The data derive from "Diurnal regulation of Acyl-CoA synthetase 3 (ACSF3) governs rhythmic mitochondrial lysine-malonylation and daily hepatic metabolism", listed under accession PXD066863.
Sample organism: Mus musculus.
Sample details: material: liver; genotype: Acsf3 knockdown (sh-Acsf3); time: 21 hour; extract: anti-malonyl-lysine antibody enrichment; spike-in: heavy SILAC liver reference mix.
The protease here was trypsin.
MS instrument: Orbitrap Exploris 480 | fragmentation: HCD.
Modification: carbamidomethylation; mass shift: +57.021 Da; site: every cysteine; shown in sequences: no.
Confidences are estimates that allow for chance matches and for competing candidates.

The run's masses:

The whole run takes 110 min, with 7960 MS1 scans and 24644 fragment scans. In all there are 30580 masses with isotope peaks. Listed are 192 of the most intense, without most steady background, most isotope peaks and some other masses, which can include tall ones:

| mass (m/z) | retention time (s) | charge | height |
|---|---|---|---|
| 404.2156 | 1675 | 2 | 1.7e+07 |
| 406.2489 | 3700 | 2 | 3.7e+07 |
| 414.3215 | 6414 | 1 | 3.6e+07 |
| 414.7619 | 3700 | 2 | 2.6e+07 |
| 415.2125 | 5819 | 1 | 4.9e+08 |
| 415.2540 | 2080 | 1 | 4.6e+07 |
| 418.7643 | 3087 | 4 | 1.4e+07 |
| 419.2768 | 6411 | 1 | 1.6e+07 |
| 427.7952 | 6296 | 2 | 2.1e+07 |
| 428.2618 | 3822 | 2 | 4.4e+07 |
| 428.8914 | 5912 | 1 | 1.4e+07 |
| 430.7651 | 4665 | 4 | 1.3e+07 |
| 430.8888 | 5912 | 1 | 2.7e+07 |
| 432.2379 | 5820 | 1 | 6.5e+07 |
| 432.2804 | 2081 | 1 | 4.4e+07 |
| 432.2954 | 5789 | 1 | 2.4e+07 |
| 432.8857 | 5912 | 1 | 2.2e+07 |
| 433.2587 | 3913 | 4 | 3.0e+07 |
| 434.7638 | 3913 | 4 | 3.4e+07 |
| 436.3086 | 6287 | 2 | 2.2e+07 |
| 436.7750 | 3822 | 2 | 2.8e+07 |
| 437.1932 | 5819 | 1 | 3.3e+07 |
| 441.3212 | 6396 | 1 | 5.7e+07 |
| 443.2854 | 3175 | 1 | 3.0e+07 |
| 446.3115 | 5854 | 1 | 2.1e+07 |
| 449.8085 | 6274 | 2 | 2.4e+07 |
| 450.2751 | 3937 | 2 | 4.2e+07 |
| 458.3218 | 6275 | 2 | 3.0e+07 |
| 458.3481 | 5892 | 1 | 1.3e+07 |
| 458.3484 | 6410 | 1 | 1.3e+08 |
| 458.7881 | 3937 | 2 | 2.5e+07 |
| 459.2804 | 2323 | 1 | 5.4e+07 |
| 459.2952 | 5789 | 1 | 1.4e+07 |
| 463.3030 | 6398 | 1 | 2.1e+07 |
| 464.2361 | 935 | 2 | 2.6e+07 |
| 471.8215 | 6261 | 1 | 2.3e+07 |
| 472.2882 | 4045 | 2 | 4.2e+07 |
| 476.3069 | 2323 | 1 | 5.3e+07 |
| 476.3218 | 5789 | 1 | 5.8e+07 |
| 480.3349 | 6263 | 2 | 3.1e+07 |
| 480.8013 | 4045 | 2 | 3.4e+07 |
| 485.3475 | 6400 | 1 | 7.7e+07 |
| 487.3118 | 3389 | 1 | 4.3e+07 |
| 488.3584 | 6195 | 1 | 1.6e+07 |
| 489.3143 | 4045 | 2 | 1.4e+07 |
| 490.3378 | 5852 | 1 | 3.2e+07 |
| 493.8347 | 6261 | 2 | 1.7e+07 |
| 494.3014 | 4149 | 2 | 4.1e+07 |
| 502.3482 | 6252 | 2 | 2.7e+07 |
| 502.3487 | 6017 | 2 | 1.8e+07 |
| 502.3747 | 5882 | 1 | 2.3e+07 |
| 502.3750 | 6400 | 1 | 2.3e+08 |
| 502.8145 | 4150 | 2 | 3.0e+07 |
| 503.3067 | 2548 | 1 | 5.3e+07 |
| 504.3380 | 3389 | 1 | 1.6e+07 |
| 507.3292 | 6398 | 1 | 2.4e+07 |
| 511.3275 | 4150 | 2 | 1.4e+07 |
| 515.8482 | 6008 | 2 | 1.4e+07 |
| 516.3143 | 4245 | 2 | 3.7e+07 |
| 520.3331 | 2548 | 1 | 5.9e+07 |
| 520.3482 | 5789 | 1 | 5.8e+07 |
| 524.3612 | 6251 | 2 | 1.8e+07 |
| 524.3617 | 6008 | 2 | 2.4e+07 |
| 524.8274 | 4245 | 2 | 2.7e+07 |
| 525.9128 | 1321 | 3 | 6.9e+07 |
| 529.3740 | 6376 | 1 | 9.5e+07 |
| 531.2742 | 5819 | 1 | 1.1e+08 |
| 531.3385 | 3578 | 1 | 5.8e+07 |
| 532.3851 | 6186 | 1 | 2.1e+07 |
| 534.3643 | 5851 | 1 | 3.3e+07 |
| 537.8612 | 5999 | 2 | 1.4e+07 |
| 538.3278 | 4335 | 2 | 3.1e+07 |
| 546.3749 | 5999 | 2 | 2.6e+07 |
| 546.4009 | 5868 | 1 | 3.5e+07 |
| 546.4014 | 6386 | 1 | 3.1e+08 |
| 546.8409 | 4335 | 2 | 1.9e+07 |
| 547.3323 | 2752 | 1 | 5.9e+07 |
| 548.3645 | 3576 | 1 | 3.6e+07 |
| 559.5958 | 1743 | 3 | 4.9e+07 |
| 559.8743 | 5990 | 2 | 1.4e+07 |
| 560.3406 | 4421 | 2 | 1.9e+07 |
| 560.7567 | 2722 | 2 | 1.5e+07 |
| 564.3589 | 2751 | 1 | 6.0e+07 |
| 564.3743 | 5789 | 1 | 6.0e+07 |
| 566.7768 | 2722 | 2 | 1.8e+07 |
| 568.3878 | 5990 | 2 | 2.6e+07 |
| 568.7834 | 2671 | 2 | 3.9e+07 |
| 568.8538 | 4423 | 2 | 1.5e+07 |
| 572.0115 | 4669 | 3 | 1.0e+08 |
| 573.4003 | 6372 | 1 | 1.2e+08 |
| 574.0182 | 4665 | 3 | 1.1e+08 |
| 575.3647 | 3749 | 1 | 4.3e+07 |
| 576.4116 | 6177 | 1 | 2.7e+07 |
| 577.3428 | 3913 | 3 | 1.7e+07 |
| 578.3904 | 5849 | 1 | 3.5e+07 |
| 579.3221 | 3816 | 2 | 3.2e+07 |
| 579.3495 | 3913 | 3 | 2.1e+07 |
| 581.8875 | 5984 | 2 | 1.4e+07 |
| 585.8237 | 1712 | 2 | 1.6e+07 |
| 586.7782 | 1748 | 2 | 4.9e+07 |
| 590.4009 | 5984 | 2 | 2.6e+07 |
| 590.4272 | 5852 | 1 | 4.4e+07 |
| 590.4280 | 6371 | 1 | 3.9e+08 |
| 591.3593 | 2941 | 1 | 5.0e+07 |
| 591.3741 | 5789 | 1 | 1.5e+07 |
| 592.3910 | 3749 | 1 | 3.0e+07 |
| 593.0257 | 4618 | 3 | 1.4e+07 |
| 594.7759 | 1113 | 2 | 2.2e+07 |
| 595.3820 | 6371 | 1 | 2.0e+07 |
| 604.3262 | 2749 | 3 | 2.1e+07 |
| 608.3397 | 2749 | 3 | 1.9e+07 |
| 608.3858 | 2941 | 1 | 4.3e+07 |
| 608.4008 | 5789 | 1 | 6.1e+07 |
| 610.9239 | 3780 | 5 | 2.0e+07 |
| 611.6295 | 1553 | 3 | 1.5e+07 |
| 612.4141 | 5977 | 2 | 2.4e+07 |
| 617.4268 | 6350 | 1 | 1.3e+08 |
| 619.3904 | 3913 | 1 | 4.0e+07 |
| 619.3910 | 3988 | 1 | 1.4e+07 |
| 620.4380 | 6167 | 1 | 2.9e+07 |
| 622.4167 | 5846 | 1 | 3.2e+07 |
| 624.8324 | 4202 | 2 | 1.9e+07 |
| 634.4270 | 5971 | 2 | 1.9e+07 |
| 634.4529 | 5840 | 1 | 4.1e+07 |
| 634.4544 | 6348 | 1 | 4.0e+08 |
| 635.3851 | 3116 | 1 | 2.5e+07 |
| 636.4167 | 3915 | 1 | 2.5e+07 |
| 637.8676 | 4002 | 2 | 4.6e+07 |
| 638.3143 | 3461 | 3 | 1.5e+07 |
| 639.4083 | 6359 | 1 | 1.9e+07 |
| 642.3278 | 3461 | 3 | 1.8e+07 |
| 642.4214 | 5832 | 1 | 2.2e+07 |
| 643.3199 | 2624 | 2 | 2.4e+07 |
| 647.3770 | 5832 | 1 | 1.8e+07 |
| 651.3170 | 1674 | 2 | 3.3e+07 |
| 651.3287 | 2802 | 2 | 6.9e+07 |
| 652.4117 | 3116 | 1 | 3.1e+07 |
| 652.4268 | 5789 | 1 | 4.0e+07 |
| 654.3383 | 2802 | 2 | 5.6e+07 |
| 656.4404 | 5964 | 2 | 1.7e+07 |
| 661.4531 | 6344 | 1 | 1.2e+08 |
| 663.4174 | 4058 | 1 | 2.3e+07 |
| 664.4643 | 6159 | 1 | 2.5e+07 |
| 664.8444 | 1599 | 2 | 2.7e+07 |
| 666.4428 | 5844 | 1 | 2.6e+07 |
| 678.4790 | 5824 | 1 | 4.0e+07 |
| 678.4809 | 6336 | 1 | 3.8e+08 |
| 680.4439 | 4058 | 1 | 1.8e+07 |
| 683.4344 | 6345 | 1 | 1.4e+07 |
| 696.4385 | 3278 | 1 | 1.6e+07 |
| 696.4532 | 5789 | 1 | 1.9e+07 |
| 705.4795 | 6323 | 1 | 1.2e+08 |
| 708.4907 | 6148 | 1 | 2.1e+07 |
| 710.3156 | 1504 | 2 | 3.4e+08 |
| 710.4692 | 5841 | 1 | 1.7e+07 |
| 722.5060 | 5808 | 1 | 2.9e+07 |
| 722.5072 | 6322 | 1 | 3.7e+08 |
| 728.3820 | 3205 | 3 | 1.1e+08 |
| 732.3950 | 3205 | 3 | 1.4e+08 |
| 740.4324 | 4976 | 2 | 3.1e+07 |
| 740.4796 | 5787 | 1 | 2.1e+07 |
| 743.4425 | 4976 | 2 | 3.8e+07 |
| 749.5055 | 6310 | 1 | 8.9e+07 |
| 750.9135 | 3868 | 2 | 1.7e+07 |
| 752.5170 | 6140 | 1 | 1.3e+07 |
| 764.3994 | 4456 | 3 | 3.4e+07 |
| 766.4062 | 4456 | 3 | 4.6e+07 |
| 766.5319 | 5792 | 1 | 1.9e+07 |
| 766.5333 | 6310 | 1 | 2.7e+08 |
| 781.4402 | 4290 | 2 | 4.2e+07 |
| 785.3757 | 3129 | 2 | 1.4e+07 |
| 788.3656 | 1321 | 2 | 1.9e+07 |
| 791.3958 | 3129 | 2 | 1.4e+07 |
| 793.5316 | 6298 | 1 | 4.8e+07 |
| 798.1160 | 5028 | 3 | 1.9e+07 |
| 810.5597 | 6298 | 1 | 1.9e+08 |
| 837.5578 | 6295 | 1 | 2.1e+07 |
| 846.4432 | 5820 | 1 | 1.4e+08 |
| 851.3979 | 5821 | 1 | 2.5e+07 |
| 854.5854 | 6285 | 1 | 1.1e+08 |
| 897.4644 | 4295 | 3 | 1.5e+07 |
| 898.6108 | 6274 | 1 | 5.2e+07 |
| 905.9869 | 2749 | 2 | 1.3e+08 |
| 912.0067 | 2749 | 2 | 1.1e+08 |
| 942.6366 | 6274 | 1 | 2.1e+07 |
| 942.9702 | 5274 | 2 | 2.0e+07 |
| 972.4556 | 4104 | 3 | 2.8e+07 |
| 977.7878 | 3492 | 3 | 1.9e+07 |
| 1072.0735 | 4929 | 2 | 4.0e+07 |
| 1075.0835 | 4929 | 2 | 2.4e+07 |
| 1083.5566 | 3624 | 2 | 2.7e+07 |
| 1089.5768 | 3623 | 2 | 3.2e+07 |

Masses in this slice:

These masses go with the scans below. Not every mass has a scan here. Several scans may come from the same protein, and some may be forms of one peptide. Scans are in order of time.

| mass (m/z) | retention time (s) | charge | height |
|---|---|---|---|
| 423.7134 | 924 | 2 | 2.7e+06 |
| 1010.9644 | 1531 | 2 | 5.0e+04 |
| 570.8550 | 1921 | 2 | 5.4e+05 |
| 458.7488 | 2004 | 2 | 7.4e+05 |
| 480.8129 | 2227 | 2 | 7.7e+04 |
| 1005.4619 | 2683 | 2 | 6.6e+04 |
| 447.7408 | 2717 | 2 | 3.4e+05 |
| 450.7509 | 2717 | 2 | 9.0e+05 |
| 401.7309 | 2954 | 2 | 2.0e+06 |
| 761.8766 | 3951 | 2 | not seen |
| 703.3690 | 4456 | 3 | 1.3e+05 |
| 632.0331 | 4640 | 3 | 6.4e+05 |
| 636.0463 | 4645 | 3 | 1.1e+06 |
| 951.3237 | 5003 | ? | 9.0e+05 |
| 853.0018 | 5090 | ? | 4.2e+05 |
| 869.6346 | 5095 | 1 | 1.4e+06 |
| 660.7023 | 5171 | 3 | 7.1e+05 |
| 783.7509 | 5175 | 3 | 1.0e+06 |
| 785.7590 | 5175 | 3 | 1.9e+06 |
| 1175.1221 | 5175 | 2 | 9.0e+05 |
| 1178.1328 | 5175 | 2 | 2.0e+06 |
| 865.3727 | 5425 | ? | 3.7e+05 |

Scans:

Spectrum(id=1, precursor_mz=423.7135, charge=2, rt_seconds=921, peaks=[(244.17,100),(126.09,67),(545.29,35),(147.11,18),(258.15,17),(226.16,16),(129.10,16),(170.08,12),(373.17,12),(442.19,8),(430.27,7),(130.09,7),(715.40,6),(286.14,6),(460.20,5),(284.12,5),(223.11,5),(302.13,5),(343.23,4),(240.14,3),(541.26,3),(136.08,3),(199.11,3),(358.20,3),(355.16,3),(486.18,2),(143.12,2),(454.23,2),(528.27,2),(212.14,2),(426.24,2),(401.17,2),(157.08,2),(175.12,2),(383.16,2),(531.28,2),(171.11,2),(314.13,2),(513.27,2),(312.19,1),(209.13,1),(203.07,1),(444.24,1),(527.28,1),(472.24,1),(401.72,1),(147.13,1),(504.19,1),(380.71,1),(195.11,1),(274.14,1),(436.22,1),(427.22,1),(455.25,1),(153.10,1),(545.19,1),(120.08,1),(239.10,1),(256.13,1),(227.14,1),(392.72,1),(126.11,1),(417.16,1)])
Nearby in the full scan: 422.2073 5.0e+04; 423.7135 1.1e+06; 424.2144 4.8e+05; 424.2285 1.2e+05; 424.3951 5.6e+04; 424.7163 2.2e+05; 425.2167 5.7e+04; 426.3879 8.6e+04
Fragment assignments: y1 +K 147.11, y2 +P 244.17, y3 +V 343.23, y4 +S 430.27, y5 +D 545.29, b2 +SK[+86.0004] 302.13, b3 +D 417.16, b4 +S 504.19, y1-H2O 129.10, y1-NH3 130.09, y2-H2O 226.16, y2-NH3 227.14, y5-H2O 527.28, b2-H2O 284.12, b4-H2O 486.18, a2 274.14, internal-DS 203.07
Candidates:
1. SK[+86.0004]DSVPK - almost certain, 99%
From: Alcohol dehydrogenase 1 (Adh1, P00329) (or a close relative)

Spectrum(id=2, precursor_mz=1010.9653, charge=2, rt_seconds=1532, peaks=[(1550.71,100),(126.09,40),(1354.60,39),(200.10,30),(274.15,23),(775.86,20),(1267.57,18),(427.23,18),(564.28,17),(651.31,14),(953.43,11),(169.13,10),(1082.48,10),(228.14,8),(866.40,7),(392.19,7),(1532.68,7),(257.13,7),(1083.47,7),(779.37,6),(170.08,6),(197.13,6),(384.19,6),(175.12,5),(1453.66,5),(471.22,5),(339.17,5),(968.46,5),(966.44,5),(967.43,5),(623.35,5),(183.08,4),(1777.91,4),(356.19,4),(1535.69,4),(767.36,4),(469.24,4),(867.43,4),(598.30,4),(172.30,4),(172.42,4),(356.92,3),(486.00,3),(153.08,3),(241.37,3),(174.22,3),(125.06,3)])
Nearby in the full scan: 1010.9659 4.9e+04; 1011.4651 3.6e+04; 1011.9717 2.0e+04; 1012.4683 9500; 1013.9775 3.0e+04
Fragment assignments: y1 +R 175.12, y4 +PYE 564.28, y5 +S 651.31, y6 +Q 779.37, y7 +S 866.40, y8 +S 953.43, y9 +E 1082.48, y11 +GQ 1267.57, y12 +S 1354.60, y13 +V 1453.66, y14 +P 1550.71, y14++ 775.86, b2 +AQ 200.10, b3 +G 257.13, b4 +K[+86.0004] 471.22, y14-H2O 1532.68, y17-H2O++ 966.44, b2-NH3 183.08, internal-PV-CO 169.13, internal-PV 197.13, internal-PVSGQ 469.24
Candidates:
1. AQGK[+86.0004]PVSGQESSQSPYER - almost certain, 99%
From: Protein transport protein Sec31A (Sec31a, Q3UPL0)

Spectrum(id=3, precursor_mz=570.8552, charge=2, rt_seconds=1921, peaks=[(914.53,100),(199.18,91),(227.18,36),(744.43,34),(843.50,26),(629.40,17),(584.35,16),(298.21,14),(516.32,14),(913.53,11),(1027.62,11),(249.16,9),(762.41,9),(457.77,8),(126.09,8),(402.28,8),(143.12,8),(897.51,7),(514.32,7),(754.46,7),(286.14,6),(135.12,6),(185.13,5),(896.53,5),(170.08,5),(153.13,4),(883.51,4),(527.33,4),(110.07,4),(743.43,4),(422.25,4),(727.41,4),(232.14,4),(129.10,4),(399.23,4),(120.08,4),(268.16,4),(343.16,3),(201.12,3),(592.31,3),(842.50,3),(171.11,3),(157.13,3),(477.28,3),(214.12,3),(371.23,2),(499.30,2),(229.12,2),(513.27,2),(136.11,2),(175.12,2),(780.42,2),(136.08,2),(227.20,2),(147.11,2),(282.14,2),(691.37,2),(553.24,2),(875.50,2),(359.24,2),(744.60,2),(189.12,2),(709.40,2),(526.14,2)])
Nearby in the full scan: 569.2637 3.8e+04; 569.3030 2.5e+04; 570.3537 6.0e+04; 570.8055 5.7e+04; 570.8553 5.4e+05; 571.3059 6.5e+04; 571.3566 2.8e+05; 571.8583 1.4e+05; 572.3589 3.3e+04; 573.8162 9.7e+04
Fragment assignments: y1 +K[+6.0201] 153.13, y2 +D 268.16, y3 +K[+6.0201] 402.28, y4 +N 516.32, y5 +I 629.40, y6 +D 744.43, y7 +V 843.50, y7++ 422.25, y8 +A 914.53, y8++ 457.77, y9 +I 1027.62, y9++ 514.32, b2 +II 227.18, b3 +A 298.21, y1-H2O 135.12, y1-NH3 136.11, y4-NH3 499.30, y6-NH3 727.41, y8-H2O 896.53, y8-NH3 897.51, a2 199.18, internal-AV-CO 143.12, internal-IA-CO 157.13, internal-AV 171.11, internal-IA 185.13, internal-DI-CO 201.12, internal-DI 229.12, internal-NK[+6.0201] 249.16, internal-AVD 286.14, internal-DIN 343.16, internal-IAVD 399.23, internal-DINK[+6.0201] 477.28
Candidates:
1. IIAVDINK[+6.0201]DK[+6.0201] - almost certain, 99%
From: Alcohol dehydrogenase 1 (Adh1, P00329)

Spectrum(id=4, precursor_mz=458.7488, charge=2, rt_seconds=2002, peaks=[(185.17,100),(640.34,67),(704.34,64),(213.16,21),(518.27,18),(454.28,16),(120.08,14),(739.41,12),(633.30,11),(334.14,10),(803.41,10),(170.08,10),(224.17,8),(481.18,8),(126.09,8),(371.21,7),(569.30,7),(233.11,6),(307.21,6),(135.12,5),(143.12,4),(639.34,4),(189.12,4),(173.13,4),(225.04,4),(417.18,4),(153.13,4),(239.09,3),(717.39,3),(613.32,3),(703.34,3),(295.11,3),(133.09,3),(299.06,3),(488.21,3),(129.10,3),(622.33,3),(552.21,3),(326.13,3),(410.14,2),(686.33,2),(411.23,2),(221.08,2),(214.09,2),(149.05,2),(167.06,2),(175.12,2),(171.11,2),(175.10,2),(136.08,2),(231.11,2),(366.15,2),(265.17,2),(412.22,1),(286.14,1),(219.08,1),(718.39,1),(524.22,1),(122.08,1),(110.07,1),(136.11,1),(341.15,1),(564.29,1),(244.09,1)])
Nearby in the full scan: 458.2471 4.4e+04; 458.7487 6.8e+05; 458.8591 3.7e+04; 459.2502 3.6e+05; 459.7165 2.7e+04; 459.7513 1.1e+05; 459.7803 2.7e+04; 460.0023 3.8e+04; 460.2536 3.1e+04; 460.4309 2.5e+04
Fragment assignments: y1 +K[+6.0201] 153.13, y2 +A 224.17, y3 +M[+15.9949] 371.21, y4 +F 518.27, y5 +D 633.30, y6 +A 704.34, y7 +V 803.41, b2 +LV 213.16, y1-H2O 135.12, y1-NH3 136.11, y3-CH4SO 307.21, y4-CH4SO 454.28, y5-CH4SO 569.30, y6-CH4SO 640.34, y6-H2O 686.33, y7-CH4SO 739.41, a2 185.17, internal-VA-CO 143.12, internal-VA 171.11, internal-M[+15.9949]A 219.08, internal-VAD 286.14, internal-FM[+15.9949] 295.11, internal-ADF 334.14, internal-FM[+15.9949]A 366.15, internal-DFM[+15.9949] 410.14, internal-ADFM[+15.9949] 481.18, immonium F 120.08
Candidates:
1. LVADFM[+15.9949]AK[+6.0201] - almost certain, 99%
From: Alcohol dehydrogenase 1 (Adh1, P00329)

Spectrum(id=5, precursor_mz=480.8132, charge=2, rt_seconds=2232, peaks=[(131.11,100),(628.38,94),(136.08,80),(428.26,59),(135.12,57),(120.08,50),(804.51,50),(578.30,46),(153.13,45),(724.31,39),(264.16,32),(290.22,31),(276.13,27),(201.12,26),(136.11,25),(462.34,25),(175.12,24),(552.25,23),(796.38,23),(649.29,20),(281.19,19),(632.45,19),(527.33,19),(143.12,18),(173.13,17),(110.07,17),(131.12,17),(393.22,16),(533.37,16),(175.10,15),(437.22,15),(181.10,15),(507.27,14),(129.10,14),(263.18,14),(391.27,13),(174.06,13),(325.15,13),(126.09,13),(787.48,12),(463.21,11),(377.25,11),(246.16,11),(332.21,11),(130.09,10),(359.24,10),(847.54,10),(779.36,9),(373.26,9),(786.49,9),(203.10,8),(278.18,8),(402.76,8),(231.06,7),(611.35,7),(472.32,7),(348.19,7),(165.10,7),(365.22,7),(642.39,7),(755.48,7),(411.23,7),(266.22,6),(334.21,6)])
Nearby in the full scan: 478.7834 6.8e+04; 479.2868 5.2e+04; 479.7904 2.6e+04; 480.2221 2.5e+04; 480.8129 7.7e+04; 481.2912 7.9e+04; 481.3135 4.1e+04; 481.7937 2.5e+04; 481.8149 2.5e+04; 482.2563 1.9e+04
Fragment assignments: y1 +K[+6.0201] 153.13, y2 +L 266.22, y4 +PV 462.34, y5 +A 533.37, y6 +V 632.45, y8 +SQ 847.54, b2 +LS 201.12, y1-H2O 135.12, y1-NH3 136.11, a2 173.13
Candidates:
1. LSQVAPVLK[+6.0201] - highly likely, 90%
From: Cysteine sulfinic acid decarboxylase (Csad, Q9DBE0)

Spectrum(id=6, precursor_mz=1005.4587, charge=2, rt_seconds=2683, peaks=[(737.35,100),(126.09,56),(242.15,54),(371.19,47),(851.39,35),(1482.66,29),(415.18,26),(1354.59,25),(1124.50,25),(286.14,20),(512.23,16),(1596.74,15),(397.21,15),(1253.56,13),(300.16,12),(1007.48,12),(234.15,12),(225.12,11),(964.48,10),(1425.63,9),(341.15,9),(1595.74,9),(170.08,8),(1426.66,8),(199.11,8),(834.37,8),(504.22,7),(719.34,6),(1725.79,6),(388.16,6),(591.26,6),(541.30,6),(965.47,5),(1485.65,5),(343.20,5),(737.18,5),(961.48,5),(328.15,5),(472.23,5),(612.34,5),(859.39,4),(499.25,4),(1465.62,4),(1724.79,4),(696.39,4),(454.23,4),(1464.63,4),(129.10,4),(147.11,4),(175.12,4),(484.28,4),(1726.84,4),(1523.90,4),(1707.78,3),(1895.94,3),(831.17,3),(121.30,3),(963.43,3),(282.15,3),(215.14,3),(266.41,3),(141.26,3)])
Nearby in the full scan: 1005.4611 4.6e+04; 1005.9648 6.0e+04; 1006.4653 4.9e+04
Fragment assignments: y1 +K 147.11, y2 +S 234.15, y3 +Y 397.21, y4 +D 512.23, y6 +PQ 737.35, y7 +N 851.39, y8 +I 964.48, y9 +C 1124.50, y10 +E 1253.56, y11 +T 1354.59, y12 +A 1425.63, y13 +G 1482.66, y14 +L 1595.74, y15 +E 1724.79, b2 +AK[+86.0004] 286.14, b3 +E 415.18, y1-H2O 129.10, y6-H2O 719.34, y7-NH3 834.37, y13-NH3 1465.62, internal-LGA 242.15, internal-ELG-H2O 282.15, internal-ELG 300.16, internal-PQD 341.15, internal-LGAT 343.20, internal-ELGA 371.19, internal-CIN 388.16, internal-TECI 504.22, y14 isotope 1596.74, y15 isotope 1725.79
Candidates:
1. AK[+86.0004]ELGATECINPQDYSK - highly likely, 90%
From: Alcohol dehydrogenase 1 (Adh1, P00329)

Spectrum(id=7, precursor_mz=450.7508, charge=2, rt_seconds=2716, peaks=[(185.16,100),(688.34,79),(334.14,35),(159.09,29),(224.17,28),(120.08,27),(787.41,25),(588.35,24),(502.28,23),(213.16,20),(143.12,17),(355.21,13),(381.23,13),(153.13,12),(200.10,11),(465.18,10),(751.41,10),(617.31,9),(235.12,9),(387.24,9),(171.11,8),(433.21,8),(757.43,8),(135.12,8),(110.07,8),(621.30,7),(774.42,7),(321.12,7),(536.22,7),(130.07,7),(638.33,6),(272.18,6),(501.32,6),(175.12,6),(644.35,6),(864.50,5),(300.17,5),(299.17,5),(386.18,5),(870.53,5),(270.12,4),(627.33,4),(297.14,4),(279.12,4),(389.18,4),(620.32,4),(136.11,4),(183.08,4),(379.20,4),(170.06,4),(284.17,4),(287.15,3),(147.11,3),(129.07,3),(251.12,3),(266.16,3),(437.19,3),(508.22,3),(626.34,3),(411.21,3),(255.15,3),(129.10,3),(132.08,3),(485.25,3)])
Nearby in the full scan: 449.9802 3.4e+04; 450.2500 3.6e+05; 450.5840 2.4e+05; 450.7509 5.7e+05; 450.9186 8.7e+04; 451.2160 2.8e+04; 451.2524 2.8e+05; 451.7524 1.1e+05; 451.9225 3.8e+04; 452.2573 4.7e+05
Against scan 4, this peptide measures about 16.00 Da lighter. The peaks in common include that scan's b2, y1 and y2. Moved by the same mass: scan 4's y3 to 355.21, y4 to 502.28, y5 to 617.31, y6 to 688.34, y7 to 787.41.
Fragment assignments: y1 +K[+6.0201] 153.13, y2 +A 224.17, y3 +M 355.21, y4 +F 502.28, y5 +D 617.31, y6 +A 688.34, y7 +V 787.41, b2 +LV 213.16, y1-H2O 135.12, y1-NH3 136.11, y4-NH3 485.25, a2 185.16, internal-VA-CO 143.12, internal-VA 171.11, internal-FM-CO 251.12, internal-FM 279.12, internal-ADF 334.14, internal-VADF 433.21, internal-ADFM 465.18, immonium F 120.08
Candidates:
1. LVADFMAK[+6.0201] - almost certain, 99%
From: Alcohol dehydrogenase 1 (Adh1, P00329)

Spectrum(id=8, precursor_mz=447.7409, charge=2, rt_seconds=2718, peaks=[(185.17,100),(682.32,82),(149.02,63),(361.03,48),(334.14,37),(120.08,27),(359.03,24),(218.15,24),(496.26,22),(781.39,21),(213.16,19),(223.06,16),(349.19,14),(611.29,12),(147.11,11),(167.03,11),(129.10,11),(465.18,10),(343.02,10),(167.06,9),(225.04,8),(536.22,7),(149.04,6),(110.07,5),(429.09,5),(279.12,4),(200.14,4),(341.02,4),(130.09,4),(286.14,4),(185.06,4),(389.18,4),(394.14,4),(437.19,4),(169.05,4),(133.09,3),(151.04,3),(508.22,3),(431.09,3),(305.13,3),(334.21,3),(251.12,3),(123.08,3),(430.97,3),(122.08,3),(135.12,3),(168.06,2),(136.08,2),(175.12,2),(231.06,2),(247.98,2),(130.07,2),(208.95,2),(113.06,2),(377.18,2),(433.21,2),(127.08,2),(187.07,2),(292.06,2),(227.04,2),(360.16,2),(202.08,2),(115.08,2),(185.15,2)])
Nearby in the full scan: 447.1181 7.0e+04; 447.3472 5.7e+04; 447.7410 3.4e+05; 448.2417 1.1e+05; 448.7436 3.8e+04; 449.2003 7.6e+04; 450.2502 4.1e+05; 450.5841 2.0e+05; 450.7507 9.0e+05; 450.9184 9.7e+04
Compared with scan 7, this peptide measures about 6.02 Da lighter. Recurring here: scan 7's b2. Shifted by that mass: scan 7's y1 to 147.11, y2 to 218.15, y3 to 349.19, y4 to 496.26, y5 to 611.29.
Fragment assignments: y1 +K 147.11, y2 +A 218.15, y3 +M 349.19, y4 +F 496.26, y5 +D 611.29, y6 +A 682.32, y7 +V 781.39, b2 +LV 213.16, y1-H2O 129.10, y1-NH3 130.09, y2-H2O 200.14, a2 185.17, internal-AD 187.07, internal-FM-CO 251.12, internal-FM 279.12, internal-VAD 286.14, internal-ADF 334.14, internal-DFM 394.14, internal-VADF 433.21, internal-ADFM 465.18, immonium F 120.08
Candidates:
1. LVADFMAK - almost certain, 99%
From: Alcohol dehydrogenase 1 (Adh1, P00329)

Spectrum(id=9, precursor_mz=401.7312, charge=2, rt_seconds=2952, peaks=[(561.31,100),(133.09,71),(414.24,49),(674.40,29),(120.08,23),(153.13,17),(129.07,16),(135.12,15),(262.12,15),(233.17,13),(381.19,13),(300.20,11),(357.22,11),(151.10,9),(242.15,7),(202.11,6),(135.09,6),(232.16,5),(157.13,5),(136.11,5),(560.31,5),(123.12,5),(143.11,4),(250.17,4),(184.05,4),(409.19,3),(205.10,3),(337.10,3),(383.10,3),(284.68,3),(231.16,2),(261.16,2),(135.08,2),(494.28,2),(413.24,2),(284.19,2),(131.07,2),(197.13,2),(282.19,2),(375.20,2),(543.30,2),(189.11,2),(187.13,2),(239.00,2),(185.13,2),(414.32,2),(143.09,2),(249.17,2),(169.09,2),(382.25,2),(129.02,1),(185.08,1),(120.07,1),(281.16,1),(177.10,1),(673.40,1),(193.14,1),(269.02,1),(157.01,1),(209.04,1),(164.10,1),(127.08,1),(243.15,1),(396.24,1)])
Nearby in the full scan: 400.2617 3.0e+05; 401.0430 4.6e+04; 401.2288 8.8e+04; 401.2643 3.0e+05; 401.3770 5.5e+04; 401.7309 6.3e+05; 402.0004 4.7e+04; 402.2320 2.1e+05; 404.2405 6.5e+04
Fragment assignments: y1 +K[+6.0201] 153.13, y2 +F 300.20, y3 +G 357.22, y4 +G 414.24, y5 +F 561.31, y5++ 281.16, y6 +I 674.40, b2 +GA 129.07, b3 +I 242.15, y1-H2O 135.12, y1-NH3 136.11, y2-H2O 282.19, y4-H2O 396.24, internal-AI-CO 157.13, internal-FG-CO 177.10, internal-AI 185.13, internal-FG 205.10, internal-IF-CO 233.17, internal-IF 261.16, internal-FGG 262.12, internal-IFGG 375.20, internal-FGGF 409.19, immonium F 120.08
Candidates:
1. GAIFGGFK[+6.0201] - almost certain, 99%
From: Alcohol dehydrogenase 1 (Adh1, P00329)

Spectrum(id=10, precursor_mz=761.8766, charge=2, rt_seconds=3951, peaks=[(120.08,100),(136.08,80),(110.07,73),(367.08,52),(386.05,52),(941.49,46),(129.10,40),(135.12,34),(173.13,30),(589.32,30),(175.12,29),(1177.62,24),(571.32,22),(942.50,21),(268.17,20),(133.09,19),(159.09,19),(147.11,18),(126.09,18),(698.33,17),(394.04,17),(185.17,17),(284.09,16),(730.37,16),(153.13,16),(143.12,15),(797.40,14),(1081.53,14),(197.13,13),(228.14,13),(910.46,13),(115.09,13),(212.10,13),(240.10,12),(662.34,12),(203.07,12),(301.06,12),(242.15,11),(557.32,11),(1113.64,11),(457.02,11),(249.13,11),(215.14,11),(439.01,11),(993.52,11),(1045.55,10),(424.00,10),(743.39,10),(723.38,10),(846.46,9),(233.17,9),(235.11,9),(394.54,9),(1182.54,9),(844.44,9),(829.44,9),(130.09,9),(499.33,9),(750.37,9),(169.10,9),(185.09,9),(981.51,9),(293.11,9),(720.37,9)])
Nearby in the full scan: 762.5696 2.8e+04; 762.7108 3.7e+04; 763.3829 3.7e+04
Fragment assignments: y1 +K 147.11, y6 698.33, y7 +V 797.40, y8 +L 910.46, b2 +DS 203.07, y1-H2O 129.10, y1-NH3 130.09, immonium F 120.08
Candidates:
1. DSVPK[+86.0004]LVADFM[+15.9949]AK - about even, 45%
From: Alcohol dehydrogenase 1 (Adh1, P00329), if the peptide is right

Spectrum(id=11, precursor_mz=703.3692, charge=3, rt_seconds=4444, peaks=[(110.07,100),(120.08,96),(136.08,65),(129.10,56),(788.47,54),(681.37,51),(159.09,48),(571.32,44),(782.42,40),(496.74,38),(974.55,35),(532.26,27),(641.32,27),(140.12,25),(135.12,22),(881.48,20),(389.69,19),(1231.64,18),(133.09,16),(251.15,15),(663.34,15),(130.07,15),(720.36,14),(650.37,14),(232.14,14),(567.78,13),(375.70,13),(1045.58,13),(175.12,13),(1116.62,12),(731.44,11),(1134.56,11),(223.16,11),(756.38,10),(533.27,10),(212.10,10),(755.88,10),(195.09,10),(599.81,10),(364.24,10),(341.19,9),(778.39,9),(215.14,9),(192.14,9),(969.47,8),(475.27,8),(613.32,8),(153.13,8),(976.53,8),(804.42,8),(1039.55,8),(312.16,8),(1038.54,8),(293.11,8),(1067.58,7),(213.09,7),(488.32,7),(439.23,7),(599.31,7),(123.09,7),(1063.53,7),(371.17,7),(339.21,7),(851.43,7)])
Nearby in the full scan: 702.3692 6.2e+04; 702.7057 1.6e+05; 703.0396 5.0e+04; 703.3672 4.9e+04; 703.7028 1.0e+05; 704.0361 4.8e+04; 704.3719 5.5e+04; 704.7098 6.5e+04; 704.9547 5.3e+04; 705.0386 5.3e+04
Fragment assignments: y1 +R 175.12, y4 +LLS 488.32, y7 +GSV 731.44, y8 +G 788.47, y9 +W 974.55, y10 +A 1045.58, y11 +A 1116.62, y12 +D 1231.64, b2 +HG 195.09, b5 +LWF 641.32, b6 +H 778.39, b6++ 389.69, b7++ +V 439.23, b8++ +D 496.74, b9++ +A 532.26, b10 +A 1134.56, b10++ 567.78, b5-H2O++ 312.16, a5 613.32, immonium H 110.07, immonium F 120.08, immonium W 159.09
Candidates:
1. HGLWFHVDAAWGGSVLLSR - almost certain, 99%
From: Cysteine sulfinic acid decarboxylase (Csad, Q9DBE0)

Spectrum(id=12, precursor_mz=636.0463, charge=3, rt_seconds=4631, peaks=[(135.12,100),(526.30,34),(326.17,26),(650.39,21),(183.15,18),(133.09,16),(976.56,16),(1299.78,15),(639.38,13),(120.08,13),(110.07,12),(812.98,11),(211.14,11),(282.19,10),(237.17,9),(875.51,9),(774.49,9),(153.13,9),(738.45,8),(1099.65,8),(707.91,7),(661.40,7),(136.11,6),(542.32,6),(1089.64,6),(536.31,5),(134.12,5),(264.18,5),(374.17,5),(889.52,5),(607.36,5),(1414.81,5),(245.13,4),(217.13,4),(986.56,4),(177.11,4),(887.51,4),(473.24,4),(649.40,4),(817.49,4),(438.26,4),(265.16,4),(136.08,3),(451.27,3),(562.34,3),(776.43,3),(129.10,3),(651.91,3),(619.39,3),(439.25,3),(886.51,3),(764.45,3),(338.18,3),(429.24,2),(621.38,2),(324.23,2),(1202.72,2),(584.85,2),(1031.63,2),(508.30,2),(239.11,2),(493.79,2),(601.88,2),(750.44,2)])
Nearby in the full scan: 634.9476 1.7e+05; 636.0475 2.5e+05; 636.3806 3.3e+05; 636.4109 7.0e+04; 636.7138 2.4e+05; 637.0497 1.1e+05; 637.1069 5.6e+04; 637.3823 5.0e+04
Fragment assignments: y1 +K[+6.0201] 153.13, y3 +FE 429.24, y4 +P 526.30, y5 +L 639.38, y6 +V 738.45, y7 +H 875.51, y7++ 438.26, y8 +T 976.56, y9 +I 1089.64, y10 +L 1202.72, y11 +P 1299.78, y11++ 650.39, y12 +D 1414.81, y12++ 707.91, y13++ +L 764.45, y14+++ +P 542.32, y15++ +F 886.51, b2 +K[+6.0201]F 282.19, b5 +PLD 607.36, b7 +PL 817.49, b9 +IT 1031.63, b10++ +H 584.85, b14++ 812.98, y1-H2O 135.12, y1-NH3 136.11, b2-H2O 264.18, b2-NH3++ 133.09, internal-PL-CO 183.15, internal-PL 211.14, internal-FP-CO 217.13, internal-TH 239.11, internal-FP 245.13, internal-PLI 324.23, internal-PLD 326.17, internal-THV 338.18, internal-PFE 374.17, internal-LDPL 439.25, internal-ITHV 451.27, internal-FPLD 473.24, internal-PLDPL 536.31, internal-PLITH 562.34, internal-PLDPLI 649.40, internal-PLITHV 661.40, immonium H 110.07, immonium F 120.08
Candidates:
1. K[+6.0201]FPLDPLITHVLPFEK[+6.0201] - almost certain, 99%
From: Alcohol dehydrogenase 1 (Adh1, P00329)

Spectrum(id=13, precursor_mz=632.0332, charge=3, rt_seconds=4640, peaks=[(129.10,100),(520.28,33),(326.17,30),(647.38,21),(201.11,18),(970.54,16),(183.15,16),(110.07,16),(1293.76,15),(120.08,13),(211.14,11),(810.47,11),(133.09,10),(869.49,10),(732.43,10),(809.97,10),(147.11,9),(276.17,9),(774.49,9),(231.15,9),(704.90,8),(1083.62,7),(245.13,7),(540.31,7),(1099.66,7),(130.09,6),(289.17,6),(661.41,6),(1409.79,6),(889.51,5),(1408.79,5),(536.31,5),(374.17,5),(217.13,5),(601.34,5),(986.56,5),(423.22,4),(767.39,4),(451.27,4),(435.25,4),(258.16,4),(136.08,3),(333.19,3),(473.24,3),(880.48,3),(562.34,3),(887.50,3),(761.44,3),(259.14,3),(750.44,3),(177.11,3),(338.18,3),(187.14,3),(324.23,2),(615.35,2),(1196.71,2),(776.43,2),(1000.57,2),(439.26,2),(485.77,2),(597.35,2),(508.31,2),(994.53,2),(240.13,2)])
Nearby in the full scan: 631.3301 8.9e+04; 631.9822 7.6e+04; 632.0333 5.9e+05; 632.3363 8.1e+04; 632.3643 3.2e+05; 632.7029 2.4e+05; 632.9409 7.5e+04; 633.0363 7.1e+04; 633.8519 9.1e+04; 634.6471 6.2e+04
Fragment assignments: y1 +K 147.11, y3 +FE 423.22, y4 +P 520.28, y6 +VL 732.43, y7 +H 869.49, y7++ 435.25, y8 +T 970.54, y8++ 485.77, y9 +I 1083.62, y10 +L 1196.71, y11 +P 1293.76, y11++ 647.38, y12 +D 1408.79, y12++ 704.90, y13++ +L 761.44, y14+++ +P 540.31, b2 +KF 276.17, b5 +PLD 601.34, b14++ 809.97, y1-H2O 129.10, y1-NH3 130.09, y5-H2O 615.35, b2-NH3 259.14, internal-PLI 324.23, internal-PLD 326.17, internal-THV 338.18, internal-PFE 374.17, internal-LDPL 439.26, internal-ITHV 451.27, internal-FPLD 473.24, internal-PLDPL 536.31, internal-PLITH 562.34, internal-PLITHV 661.41, immonium H 110.07, immonium F 120.08, b14++ isotope 810.47, y12 isotope 1409.79
Candidates:
1. KFPLDPLITHVLPFEK - almost certain, 99%
From: Alcohol dehydrogenase 1 (Adh1, P00329)

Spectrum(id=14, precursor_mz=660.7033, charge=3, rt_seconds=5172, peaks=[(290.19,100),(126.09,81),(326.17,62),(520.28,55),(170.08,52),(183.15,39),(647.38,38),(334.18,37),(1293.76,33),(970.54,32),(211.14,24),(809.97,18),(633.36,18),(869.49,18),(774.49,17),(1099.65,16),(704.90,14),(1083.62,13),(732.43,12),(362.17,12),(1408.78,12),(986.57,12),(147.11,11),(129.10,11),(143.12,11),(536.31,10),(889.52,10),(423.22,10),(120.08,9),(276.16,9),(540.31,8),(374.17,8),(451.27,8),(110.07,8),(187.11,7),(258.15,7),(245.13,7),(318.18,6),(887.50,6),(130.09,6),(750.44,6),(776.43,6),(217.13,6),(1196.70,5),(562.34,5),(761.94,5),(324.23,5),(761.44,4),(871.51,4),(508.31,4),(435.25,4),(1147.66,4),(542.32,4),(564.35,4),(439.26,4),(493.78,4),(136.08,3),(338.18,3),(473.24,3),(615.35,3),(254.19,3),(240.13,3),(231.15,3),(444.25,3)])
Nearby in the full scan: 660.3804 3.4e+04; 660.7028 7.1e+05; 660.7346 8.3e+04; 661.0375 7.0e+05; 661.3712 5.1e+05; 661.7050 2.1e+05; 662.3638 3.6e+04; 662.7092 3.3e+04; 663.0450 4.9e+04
Relative to scan 13, the neutral mass is about 86.01 Da heavier. Shared peaks include that scan's y9, y10, y11, y11++, y12, y12++, y13++ and y14+++.
Fragment assignments: y1 +K 147.11, y2 +E 276.16, y3 +F 423.22, y4 +P 520.28, y5 +L 633.36, y6 +V 732.43, y7 +H 869.49, y7++ 435.25, y8 +T 970.54, y9 +I 1083.62, y9++ 542.32, y10 +L 1196.70, y11 +P 1293.76, y11++ 647.38, y12 +D 1408.78, y12++ 704.90, y13++ +L 761.44, y14++ +P 809.97, y14+++ 540.31, b2 +K[+86.0004]F 362.17, y1-H2O 129.10, y1-NH3 130.09, y2-H2O 258.15, y5-H2O 615.35, a1 187.11, a2 334.18, internal-PL-CO 183.15, internal-PL 211.14, internal-FP-CO 217.13, internal-FP 245.13, internal-PLI 324.23, internal-PLD 326.17, internal-THV 338.18, internal-PFE 374.17, internal-LDPL 439.26, internal-ITHV 451.27, internal-FPLD 473.24, internal-PLDPL 536.31, internal-PLITH 562.34, immonium H 110.07, immonium F 120.08
Candidates:
1. K[+86.0004]FPLDPLITHVLPFEK - almost certain, 99%
From: Alcohol dehydrogenase 1 (Adh1, P00329)

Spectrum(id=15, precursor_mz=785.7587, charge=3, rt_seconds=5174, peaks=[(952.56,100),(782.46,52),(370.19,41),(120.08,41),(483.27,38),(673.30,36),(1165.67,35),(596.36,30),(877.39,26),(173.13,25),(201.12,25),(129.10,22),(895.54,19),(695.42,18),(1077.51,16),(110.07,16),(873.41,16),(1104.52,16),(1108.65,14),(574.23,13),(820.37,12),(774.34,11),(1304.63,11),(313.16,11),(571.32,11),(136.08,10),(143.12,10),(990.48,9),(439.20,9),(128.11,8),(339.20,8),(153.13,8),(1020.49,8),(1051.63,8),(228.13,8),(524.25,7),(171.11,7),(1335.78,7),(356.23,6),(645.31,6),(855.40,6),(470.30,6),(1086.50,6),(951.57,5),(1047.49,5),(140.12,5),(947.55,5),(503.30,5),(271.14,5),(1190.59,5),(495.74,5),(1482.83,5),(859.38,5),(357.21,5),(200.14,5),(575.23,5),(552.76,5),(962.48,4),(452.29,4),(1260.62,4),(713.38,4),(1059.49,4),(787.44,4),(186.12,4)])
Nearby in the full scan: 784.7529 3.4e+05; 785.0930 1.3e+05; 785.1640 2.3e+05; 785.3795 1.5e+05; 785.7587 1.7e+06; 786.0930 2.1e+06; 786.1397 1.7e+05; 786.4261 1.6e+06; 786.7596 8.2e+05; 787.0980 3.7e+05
Fragment assignments: y1 +K[+6.0201] 153.13, y2 +C 313.16, y3 +G 370.19, y4 +I 483.27, y5 +I 596.36, y6 +V 695.42, y7 +S 782.46, y8 +L 895.54, y9 +G 952.56, y10 +V 1051.63, y11 +G 1108.65, y12 +G 1165.67, y14 +GL 1335.78, y15 +F 1482.83, b2 +VT 201.12, b8 774.34, b9 +V 873.41, b10 +F 1020.49, b11 +G 1077.51, b12 +L 1190.59, b14 +GG 1304.63, b9-H2O 855.40, b11-H2O 1059.49, a2 173.13, internal-AV-CO 143.12, internal-AV 171.11, internal-GLG 228.13, internal-GGVG 271.14, internal-VGLS 357.21, internal-PGSTCA 574.23, immonium F 120.08
Candidates:
1. VTPGSTCAVFGLGGVGLSVIIGCK[+6.0201] - almost certain, 99%
From: Alcohol dehydrogenase 1 (Adh1, P00329)

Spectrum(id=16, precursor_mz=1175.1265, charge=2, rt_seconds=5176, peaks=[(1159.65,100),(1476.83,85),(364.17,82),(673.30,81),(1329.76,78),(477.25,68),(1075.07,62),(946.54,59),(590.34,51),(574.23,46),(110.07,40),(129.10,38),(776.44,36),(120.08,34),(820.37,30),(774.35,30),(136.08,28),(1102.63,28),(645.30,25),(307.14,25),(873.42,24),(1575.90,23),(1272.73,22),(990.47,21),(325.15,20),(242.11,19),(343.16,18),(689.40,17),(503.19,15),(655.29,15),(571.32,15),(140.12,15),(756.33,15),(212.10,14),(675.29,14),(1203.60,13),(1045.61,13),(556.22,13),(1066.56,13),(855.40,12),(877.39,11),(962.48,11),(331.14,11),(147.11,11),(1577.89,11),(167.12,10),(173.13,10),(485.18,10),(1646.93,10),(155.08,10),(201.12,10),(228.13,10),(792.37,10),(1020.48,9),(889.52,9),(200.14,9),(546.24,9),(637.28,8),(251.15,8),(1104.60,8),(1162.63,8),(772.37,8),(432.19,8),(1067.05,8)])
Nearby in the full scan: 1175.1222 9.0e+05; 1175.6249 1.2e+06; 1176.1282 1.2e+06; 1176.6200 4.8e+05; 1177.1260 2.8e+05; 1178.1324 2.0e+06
Relative to scan 15, the neutral mass is about 6.02 Da lighter. Recurring here: that scan's b2, b8, b9 and b10. Shifted by that mass: that scan's y1 to 147.11, y2 to 307.14, y3 to 364.17, y4 to 477.25, y5 to 590.34.
Fragment assignments: y1 +K 147.11, y2 +C 307.14, y3 +G 364.17, y4 +I 477.25, y5 +I 590.34, y6 +V 689.40, y7 +S 776.44, y8 +L 889.52, y9 +G 946.54, y10 +V 1045.61, y11 +G 1102.63, y12 +G 1159.65, y13 +L 1272.73, y14 +G 1329.76, y15 +F 1476.83, y16 +V 1575.90, y17 +A 1646.93, y22++ 1075.07, b2 +VT 201.12, b8 774.35, b9 +V 873.42, b10 +F 1020.48, y1-H2O 129.10, y12-H2O++ 571.32, b8-H2O 756.33, b9-H2O 855.40, a2 173.13, internal-PG 155.08, internal-GLG 228.13, internal-PGS 242.11, internal-CAV 331.14, internal-TPGS 343.16, internal-TCAV 432.19, internal-PGSTC 503.19, internal-PGSTCA 574.23, immonium F 120.08
Candidates:
1. VTPGSTCAVFGLGGVGLSVIIGCK - highly likely, 90%
From: Alcohol dehydrogenase 1 (Adh1, P00329)

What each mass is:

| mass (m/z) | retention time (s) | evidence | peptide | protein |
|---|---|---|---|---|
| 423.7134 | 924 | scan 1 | SK[+86.0004]DSVPK | Adh1 (or a close relative) |
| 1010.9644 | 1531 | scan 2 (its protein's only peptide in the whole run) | AQGK[+86.0004]PVSGQESSQSPYER | Sec31a (rests on one peptide) |
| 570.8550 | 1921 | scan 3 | IIAVDINK[+6.0201]DK[+6.0201] | Adh1 |
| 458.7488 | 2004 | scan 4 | LVADFM[+15.9949]AK[+6.0201] | Adh1 |
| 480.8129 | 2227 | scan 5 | LSQVAPVLK[+6.0201] | Csad |
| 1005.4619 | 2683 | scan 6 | AK[+86.0004]ELGATECINPQDYSK | Adh1 |
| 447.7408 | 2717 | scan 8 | LVADFMAK | Adh1 |
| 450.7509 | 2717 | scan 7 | LVADFMAK[+6.0201] | Adh1 |
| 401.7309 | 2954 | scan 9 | GAIFGGFK[+6.0201] | Adh1 |
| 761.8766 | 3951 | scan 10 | DSVPK[+86.0004]LVADFM[+15.9949]AK (only a guess) | Adh1, if the peptide is right |
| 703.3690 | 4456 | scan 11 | HGLWFHVDAAWGGSVLLSR | Csad |
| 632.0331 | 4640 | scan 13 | KFPLDPLITHVLPFEK | Adh1 |
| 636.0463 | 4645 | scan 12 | K[+6.0201]FPLDPLITHVLPFEK[+6.0201] | Adh1 |
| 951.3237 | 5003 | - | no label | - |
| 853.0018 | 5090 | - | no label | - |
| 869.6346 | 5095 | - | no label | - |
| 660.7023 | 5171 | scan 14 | K[+86.0004]FPLDPLITHVLPFEK | Adh1 |
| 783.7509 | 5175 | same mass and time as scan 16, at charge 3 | VTPGSTCAVFGLGGVGLSVIIGCK | Adh1 |
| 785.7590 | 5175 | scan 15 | VTPGSTCAVFGLGGVGLSVIIGCK[+6.0201] | Adh1 |
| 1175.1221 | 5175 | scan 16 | VTPGSTCAVFGLGGVGLSVIIGCK | Adh1 |
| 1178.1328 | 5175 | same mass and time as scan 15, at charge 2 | VTPGSTCAVFGLGGVGLSVIIGCK[+6.0201] | Adh1 |
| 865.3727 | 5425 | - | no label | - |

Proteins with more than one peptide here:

- Scans 1, 3, 4, 6, 7, 8, 9, 12, 13, 14, 15 and 16: 7 peptides of Alcohol dehydrogenase 1 (Adh1, P00329). These scans cover residues 190-213, 220-229, 233-249 and 317-355 of its 375 residues. 1 of the peptides could also come from a close relative. Scan 10 may belong here too.
- Scans 5 and 11: 2 peptides of Cysteine sulfinic acid decarboxylase (Csad, Q9DBE0). These scans cover residues 266-284 and 434-442 of its 493 residues.